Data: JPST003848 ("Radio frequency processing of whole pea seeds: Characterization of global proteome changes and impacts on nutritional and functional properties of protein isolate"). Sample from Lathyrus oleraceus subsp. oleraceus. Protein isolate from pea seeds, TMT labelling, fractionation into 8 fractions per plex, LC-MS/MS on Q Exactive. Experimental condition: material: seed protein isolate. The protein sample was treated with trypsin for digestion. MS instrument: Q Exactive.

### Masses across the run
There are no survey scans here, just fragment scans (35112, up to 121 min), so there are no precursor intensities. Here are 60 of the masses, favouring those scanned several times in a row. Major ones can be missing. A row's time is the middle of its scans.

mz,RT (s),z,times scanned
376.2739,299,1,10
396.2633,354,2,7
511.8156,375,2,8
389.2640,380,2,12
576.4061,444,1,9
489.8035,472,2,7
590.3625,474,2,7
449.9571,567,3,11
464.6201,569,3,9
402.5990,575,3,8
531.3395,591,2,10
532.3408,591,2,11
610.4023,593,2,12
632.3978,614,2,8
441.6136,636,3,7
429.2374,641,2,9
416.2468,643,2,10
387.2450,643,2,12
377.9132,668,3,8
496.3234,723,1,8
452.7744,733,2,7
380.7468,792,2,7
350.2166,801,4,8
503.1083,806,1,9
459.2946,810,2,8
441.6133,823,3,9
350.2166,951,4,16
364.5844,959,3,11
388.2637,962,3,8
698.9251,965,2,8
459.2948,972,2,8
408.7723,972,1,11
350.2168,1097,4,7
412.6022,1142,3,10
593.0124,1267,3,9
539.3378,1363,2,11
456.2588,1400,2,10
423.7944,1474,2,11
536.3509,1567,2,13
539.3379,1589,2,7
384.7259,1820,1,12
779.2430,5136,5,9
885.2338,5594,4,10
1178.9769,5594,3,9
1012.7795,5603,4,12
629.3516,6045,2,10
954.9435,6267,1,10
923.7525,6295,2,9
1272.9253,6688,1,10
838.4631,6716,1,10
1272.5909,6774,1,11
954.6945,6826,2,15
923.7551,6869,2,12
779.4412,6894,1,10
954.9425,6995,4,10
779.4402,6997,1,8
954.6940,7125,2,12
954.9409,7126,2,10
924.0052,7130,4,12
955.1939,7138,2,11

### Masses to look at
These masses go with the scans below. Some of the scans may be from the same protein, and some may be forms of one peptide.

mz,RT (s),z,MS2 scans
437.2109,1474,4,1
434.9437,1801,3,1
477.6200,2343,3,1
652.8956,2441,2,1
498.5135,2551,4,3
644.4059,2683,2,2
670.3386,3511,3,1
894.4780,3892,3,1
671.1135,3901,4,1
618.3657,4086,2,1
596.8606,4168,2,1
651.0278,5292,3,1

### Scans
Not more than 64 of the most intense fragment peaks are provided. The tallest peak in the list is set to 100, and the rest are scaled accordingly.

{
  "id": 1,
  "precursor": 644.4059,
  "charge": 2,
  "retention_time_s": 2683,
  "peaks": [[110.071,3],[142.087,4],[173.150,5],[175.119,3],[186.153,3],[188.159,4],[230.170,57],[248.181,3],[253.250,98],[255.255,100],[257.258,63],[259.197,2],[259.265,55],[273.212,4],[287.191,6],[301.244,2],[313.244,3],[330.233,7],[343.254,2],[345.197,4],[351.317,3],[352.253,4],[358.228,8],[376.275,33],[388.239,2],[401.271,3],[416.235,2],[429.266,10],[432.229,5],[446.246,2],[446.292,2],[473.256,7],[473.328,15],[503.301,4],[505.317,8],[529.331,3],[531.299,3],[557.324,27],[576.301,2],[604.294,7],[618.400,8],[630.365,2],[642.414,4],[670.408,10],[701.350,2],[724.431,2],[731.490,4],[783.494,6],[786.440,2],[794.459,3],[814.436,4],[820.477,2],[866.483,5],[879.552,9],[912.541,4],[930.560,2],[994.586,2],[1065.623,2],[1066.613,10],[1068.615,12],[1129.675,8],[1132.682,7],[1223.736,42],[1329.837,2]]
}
Ions assigned:
ion	m/z
y1	376.275
y2	505.317
y3	618.400
y4	731.490
b1	287.191
b2	358.228
b3	429.266
b4	557.324
b5	670.408
b6	783.494
b7	912.541
a1	259.197
a2	330.233
a3	401.271
a4	529.331
a5	642.414
whole tag	230.170
Top hit: [TMT6plex]-GAAQILEK[TMT6plex]
Reliability: very strong

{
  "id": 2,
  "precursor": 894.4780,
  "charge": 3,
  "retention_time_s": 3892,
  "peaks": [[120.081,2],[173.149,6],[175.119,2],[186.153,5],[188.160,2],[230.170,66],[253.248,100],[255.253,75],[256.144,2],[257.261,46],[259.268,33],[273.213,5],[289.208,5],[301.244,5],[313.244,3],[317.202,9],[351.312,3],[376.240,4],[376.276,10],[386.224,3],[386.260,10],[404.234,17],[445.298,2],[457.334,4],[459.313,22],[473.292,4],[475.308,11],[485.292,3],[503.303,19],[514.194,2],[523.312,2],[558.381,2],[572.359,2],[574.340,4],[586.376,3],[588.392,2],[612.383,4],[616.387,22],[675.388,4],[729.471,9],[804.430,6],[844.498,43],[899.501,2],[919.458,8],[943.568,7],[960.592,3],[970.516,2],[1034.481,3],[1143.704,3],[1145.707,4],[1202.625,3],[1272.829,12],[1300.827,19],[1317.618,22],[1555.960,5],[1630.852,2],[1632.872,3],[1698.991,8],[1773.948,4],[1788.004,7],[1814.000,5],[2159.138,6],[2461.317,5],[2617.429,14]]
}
Ions assigned:
ion	m/z
y1	376.276
y2	523.312
b1	317.202
b2	404.234
b3	503.303
b4	616.387
b5	729.471
b6	844.498
b7	943.568
b8	1300.827
b11	1698.991
b12	1814.000
b15	2159.138
y2-CH4SO	459.313
y3-CH4SO	574.340
y4-CH4SO	675.388
y5-CH4SO	804.430
y6-CH4SO	919.458
y7-CH4SO	1034.481
y9-CH4SO	1317.618
y11-CH4SO	1773.948
b2-H2O	386.224
b3-H2O	485.292
a1	289.208
a2	376.240
a3	475.308
a4	588.392
a8	1272.829
int(PWDD)	514.194
int(DVK[TMT6plex])	572.359
whole tag	230.170
Top hit: [TMT6plex]-SSVLLDVK[TMT6plex]PWDDETDM[Oxidation]K[TMT6plex]
Reliability: strong

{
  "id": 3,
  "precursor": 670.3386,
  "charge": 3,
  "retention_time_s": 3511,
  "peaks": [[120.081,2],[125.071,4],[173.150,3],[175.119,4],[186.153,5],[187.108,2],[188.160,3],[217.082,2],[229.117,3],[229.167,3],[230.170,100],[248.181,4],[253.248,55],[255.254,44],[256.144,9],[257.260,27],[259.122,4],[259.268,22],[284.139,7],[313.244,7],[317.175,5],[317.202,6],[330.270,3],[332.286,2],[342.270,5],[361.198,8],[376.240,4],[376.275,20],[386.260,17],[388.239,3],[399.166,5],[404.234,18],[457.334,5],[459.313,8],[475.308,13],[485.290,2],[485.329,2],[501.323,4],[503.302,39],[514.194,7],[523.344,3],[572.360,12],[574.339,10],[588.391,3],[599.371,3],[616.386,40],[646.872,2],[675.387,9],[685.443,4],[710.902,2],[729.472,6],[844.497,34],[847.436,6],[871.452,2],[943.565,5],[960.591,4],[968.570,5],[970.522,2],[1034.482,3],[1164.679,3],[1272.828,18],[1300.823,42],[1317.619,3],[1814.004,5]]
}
Ions assigned:
ion	m/z
y1	175.119
y2	361.198
b1	317.202
b2	388.239
b3	501.323
b5	675.387
b7	847.436
whole tag	230.170
Top hit: [TMT6plex]-SAISSGDM[Oxidation]VNVNLDWR
Reliability: weak

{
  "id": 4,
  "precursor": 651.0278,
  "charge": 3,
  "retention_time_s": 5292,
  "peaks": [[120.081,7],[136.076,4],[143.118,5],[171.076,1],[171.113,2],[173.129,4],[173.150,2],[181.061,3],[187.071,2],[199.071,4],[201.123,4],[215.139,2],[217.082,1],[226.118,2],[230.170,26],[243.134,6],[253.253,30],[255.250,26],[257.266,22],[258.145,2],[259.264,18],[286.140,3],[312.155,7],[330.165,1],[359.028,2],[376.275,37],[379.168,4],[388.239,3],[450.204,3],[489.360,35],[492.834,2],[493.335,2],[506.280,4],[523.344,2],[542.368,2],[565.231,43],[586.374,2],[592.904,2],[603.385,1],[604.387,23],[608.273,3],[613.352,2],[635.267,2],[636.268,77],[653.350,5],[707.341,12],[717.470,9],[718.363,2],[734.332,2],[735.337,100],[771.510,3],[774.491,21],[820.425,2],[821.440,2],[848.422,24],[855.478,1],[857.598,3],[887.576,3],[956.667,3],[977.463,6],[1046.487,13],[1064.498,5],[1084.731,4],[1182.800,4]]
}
Ions assigned:
ion	m/z
y1	376.275
y2	489.360
y3	604.387
y4	717.470
y5	774.491
y6	887.576
b1	379.168
b2	450.204
b3	565.231
b4	636.268
b5	735.337
b6	848.422
b7	977.463
b8	1064.498
y3-H2O	586.374
b8-H2O	1046.487
a4	608.273
a5	707.341
a6	820.425
int(AV-CO)	143.118
int(AV)	171.113
int(SL-CO)	173.129
int(AD)	187.071
int(ES-H2O)	199.071
int(SL)	201.123
int(IE-CO)	215.139
int(ES)	217.082
int(IE)	243.134
int(SLG)	258.145
int(DAV)	286.140
int(IES-H2O)	312.155
int(IES)	330.165
whole tag	230.170
Top hit: [+229.1629]-C[+45.9877]ADAVIESLGLDIK[+229.1629]
Reliability: strong

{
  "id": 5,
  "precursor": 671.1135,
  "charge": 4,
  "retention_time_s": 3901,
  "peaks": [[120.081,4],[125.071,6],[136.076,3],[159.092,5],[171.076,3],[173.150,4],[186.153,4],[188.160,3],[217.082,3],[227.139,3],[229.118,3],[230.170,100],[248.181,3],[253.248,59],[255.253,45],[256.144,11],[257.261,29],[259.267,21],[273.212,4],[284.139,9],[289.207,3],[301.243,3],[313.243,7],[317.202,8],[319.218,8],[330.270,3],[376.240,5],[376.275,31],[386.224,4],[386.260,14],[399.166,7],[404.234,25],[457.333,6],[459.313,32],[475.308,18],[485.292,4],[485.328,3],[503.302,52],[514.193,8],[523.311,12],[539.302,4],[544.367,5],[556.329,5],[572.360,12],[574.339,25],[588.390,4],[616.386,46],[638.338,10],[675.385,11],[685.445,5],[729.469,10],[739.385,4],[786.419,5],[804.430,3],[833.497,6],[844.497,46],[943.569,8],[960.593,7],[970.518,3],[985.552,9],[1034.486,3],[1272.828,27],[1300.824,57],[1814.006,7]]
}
The same neutral mass as scan 2, in a different charge state and at about the same time. Recurring here: scan 2's b4, b5, b6, b7, b8, b12, y1 and y2.
Ions assigned:
ion	m/z
y1	376.275
y2	523.311
y3	638.338
y4	739.385
b1	317.202
b2	404.234
b3	503.302
b4	616.386
b5	729.469
b6	844.497
b7	943.569
b8	1300.824
b12	1814.006
y2-CH4SO	459.313
y3-CH4SO	574.339
y4-CH4SO	675.385
y5-CH4SO	804.430
y7-CH4SO	1034.486
b2-H2O	386.224
b3-H2O	485.292
a1	289.207
a2	376.240
a3	475.308
a4	588.390
a8	1272.828
int(PWD)	399.166
int(PWDD)	514.193
int(DVK[TMT6plex])	572.360
int(LDVK[TMT6plex])	685.445
immonium W	159.092
whole tag	230.170
Top hit: [TMT6plex]-SSVLLDVK[TMT6plex]PWDDETDM[Oxidation]K[TMT6plex]
Reliability: very strong

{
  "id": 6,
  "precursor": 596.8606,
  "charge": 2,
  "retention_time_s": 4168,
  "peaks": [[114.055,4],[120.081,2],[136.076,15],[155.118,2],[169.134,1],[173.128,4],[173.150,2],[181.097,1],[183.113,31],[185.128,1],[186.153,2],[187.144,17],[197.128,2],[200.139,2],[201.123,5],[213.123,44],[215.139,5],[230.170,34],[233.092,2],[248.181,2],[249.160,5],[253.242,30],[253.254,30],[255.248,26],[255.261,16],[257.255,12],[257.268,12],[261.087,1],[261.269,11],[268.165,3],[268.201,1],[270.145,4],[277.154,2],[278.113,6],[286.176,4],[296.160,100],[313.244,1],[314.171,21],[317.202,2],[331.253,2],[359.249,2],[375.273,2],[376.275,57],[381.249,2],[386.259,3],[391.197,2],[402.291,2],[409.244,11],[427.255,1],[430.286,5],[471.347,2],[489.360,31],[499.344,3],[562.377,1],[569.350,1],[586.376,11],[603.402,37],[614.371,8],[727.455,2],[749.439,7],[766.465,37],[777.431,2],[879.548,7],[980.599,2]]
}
Ions assigned:
ion	m/z
y1	376.275
y2	489.360
y3	603.402
y4	766.465
y5	879.548
y6	980.599
b1	114.055
b2	213.123
b3	314.171
b4	427.255
y1-NH3	359.249
y2-H2O	471.347
y3-NH3	586.376
y4-NH3	749.439
b3-H2O	296.160
b4-H2O	409.244
a2	185.128
a3	286.176
int(VT-CO)	173.128
int(VT-H2O)	183.113
int(TL-CO)	187.144
int(TL-H2O)	197.128
int(VT)	201.123
int(TL)	215.139
int(LY-CO)	249.160
int(LY)	277.154
int(YN)	278.113
int(LYN)	391.197
immonium Y	136.076
whole tag	230.170
Top hit: [Acetyl]-AVTLYNLK[TMT6plex]
Reliability: very strong

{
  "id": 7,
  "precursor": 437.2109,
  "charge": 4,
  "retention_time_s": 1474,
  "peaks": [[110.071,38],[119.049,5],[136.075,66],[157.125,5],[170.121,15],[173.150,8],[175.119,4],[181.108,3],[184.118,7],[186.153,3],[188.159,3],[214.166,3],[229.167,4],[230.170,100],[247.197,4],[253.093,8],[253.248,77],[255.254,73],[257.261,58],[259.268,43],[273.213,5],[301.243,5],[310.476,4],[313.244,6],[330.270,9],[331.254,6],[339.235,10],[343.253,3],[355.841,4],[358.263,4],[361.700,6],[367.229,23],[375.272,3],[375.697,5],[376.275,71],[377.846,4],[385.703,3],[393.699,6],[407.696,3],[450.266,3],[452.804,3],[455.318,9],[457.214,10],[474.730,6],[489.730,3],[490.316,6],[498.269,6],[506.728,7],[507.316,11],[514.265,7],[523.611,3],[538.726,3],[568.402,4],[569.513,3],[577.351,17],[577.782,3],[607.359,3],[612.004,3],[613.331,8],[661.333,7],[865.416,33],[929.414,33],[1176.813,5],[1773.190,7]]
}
Ions assigned:
ion	m/z
y1	376.275
y2	507.316
b1	367.229
b1++	184.118
b2	514.265
b4++	407.696
b5	929.414
b5+++	310.476
b6++	538.726
y1-H2O	358.263
b2-CH4SO	450.266
b3-CH4SO	613.331
b5-CH4SO	865.416
a1	339.235
immonium H	110.071
immonium Y	136.075
whole tag	230.170
Top hit: [TMT6plex]-HM[Oxidation]YHDM[Oxidation]YMK[TMT6plex]
Reliability: strong

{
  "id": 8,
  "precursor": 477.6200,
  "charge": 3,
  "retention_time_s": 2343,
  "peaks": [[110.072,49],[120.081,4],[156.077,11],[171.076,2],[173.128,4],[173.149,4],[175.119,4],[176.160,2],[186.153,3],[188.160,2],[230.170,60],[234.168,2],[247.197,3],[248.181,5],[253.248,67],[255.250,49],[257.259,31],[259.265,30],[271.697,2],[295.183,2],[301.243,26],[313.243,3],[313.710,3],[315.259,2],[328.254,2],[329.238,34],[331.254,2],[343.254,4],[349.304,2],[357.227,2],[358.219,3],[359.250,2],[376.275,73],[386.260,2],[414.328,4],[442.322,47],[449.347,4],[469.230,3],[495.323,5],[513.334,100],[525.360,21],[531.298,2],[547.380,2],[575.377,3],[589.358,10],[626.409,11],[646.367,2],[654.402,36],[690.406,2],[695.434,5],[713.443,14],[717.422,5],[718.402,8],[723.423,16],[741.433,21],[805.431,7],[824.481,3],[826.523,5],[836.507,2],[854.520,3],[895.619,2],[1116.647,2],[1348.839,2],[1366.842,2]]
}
Ions assigned:
ion	m/z
y1	376.275
y2	513.334
y3++	313.710
y4	713.443
y4++	357.227
b1	329.238
b2	442.322
b3	589.358
b4	718.402
b5	805.431
y1-NH3	359.250
y2-H2O	495.323
y4-H2O	695.434
y5-H2O	824.481
b3-CH4SO	525.360
b4-CH4SO	654.402
b5-CH4SO	741.433
b6-CH4SO	854.520
a1	301.243
a2	414.328
a4	690.406
immonium H	110.072
whole tag	230.170
Top hit: [TMT6plex]-VLM[Oxidation]ESIHK[TMT6plex]
Reliability: very strong

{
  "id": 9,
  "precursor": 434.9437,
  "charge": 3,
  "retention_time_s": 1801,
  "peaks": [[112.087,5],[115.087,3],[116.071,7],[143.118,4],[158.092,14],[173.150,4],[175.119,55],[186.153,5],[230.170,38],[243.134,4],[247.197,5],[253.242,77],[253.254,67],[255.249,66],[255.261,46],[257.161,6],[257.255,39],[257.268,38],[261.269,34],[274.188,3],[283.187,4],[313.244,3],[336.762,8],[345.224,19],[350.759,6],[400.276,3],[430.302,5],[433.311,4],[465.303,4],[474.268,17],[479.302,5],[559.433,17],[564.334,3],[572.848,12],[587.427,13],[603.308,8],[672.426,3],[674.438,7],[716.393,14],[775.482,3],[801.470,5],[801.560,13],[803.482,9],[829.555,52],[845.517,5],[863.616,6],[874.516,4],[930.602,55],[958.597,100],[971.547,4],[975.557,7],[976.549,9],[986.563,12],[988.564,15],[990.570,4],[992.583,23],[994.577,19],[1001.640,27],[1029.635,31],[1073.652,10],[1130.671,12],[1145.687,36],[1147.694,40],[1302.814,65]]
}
Ions assigned:
ion	m/z
y1	175.119
y2	274.188
y3	345.224
y4	474.268
y5	603.308
y6	716.393
b1	587.427
b2++	350.759
b3	829.555
b4	958.597
b5	1029.635
y1-NH3	158.092
y2-NH3	257.161
a1	559.433
a3	801.560
a4	930.602
a5	1001.640
precursor	1302.814
immonium R-NH3	112.087
whole tag	230.170
Top hit: [TMT6plex]-K[TMT6plex]LEEAVR
Reliability: very strong

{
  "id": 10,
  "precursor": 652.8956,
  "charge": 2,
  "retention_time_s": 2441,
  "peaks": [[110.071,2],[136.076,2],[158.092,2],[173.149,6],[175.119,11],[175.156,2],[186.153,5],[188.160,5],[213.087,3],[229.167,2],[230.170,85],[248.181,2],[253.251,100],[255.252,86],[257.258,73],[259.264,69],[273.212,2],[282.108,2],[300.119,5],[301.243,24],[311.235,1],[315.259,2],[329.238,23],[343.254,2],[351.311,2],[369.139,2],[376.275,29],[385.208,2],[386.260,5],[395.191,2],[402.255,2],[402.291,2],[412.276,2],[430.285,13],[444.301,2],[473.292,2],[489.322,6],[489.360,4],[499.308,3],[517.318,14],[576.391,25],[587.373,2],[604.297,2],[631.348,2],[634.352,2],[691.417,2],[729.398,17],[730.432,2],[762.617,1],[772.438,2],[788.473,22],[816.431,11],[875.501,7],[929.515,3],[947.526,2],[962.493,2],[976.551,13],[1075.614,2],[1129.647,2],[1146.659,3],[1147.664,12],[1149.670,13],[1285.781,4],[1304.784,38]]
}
Ions assigned:
ion	m/z
y1	376.275
y2	489.360
y3	576.391
y4	691.417
y5	788.473
y6	875.501
y7	976.551
b1	329.238
b2	430.285
b3	517.318
b5	729.398
b6	816.431
b7	929.515
b2-H2O	412.276
b3-H2O	499.308
a1	301.243
a2	402.291
a3	489.322
precursor	1304.784
int(SPD-H2O)	282.108
int(SPD)	300.119
whole tag	230.170
Top hit: [TMT6plex]-VTSPDSIK[TMT6plex]
Reliability: very strong

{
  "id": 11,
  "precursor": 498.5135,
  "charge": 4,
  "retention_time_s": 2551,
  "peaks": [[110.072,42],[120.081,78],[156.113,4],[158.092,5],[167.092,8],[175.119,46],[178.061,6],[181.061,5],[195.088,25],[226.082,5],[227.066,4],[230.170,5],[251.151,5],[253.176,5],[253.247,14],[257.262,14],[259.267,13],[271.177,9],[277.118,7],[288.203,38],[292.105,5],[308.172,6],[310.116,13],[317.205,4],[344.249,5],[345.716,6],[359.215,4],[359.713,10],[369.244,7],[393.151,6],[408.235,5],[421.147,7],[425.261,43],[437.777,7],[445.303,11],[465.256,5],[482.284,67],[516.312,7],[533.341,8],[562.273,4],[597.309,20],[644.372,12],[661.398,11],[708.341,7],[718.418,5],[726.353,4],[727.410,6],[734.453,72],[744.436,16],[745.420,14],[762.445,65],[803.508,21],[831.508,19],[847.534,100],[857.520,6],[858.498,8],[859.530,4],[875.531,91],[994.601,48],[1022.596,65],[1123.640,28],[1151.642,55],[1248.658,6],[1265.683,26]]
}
Ions assigned: no ion series assigned
Top hit: none found

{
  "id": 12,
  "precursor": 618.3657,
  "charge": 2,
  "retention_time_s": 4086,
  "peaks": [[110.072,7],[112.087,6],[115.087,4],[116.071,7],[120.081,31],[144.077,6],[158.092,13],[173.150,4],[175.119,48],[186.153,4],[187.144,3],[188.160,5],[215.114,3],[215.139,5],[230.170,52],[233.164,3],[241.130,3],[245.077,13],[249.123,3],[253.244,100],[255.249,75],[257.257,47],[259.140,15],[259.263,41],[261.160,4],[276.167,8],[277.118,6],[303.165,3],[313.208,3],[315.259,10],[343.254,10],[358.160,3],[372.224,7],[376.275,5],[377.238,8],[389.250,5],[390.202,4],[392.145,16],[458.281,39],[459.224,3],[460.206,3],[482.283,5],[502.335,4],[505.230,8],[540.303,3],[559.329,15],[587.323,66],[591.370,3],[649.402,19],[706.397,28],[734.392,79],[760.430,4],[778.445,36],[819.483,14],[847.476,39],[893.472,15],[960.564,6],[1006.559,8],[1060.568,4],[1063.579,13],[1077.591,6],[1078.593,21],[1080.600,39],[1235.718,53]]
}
Ions assigned:
ion	m/z
y1	175.119
y2	276.167
y3	389.250
y4	502.335
y5	649.402
y6	778.445
y7	893.472
b1	343.254
b2	458.281
b3	587.323
b4	734.392
b5	847.476
b6	960.564
y1-NH3	158.092
y2-NH3	259.140
y3-NH3	372.224
y6-H2O	760.430
a1	315.259
a3	559.329
a4	706.397
a5	819.483
precursor	1235.718
int(LT-CO)	187.144
int(LT)	215.139
int(FL-CO)	233.164
int(DE)	245.077
int(EF-CO)	249.123
int(FL)	261.160
int(EF)	277.118
int(EFL)	390.202
int(DEF)	392.145
int(DEFL)	505.230
immonium R-NH3	112.087
immonium F	120.081
whole tag	230.170
Top hit: [TMT6plex]-LDEFLLTR
Reliability: very strong

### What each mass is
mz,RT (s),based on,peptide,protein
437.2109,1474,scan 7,[TMT6plex]-HM[Oxidation]YHDM[Oxidation]YMK[TMT6plex],Ribosomal protein L19 (A0A9D4XQP2)
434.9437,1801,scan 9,[TMT6plex]-K[TMT6plex]LEEAVR,Translation elongation factor EF1B beta/delta subunit guanine nucleotide exchange domain-containing protein (A0A9D4X5T2)
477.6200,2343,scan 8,[TMT6plex]-VLM[Oxidation]ESIHK[TMT6plex],Ribosomal protein L19 (A0A9D4XQP2)
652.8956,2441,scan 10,[TMT6plex]-VTSPDSIK[TMT6plex],Vacuolar-sorting receptor 1 (A0A9D4WDZ6)
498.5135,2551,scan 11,unlabelled,-
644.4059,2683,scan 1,[TMT6plex]-GAAQILEK[TMT6plex],Vacuolar-sorting receptor 1 (A0A9D4WDZ6)
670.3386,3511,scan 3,[TMT6plex]-SAISSGDM[Oxidation]VNVNLDWR (uncertain),"Vacuolar-sorting receptor 1 (A0A9D4WDZ6), if the peptide is right"
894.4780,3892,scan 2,[TMT6plex]-SSVLLDVK[TMT6plex]PWDDETDM[Oxidation]K[TMT6plex],Translation elongation factor EF1B beta/delta subunit guanine nucleotide exchange domain-containing protein (A0A9D4X5T2)
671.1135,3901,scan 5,[TMT6plex]-SSVLLDVK[TMT6plex]PWDDETDM[Oxidation]K[TMT6plex],Translation elongation factor EF1B beta/delta subunit guanine nucleotide exchange domain-containing protein (A0A9D4X5T2)
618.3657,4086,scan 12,[TMT6plex]-LDEFLLTR,Translation elongation factor EF1B beta/delta subunit guanine nucleotide exchange domain-containing protein (A0A9D4X5T2)
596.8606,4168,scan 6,[Acetyl]-AVTLYNLK[TMT6plex],Translation elongation factor EF1B beta/delta subunit guanine nucleotide exchange domain-containing protein (A0A9D4X5T2)
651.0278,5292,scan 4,[+229.1629]-C[+45.9877]ADAVIESLGLDIK[+229.1629],Vacuolar-sorting receptor 1 (A0A9D4WDZ6)

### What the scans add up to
- Scans 1, 4 and 10: 3 peptides of Vacuolar-sorting receptor 1 (KIW84_065788, A0A9D4WDZ6). These scans cover residues 36-43, 220-227 and 325-338 of its 630 residues. Scan 3 may belong here too.
- Scans 2, 5, 6, 9 and 12: 4 peptides of Translation elongation factor EF1B beta/delta subunit guanine nucleotide exchange domain-containing protein (KIW84_040318, A0A9D4X5T2). These scans cover residues 2-9, 17-24 and 143-166 of its 233 residues.
- Scans 7 and 8: 2 peptides of Ribosomal protein L19 (KIW84_030949, A0A9D4XQP2). These scans cover residues 121-129 and 140-147 of its 222 residues.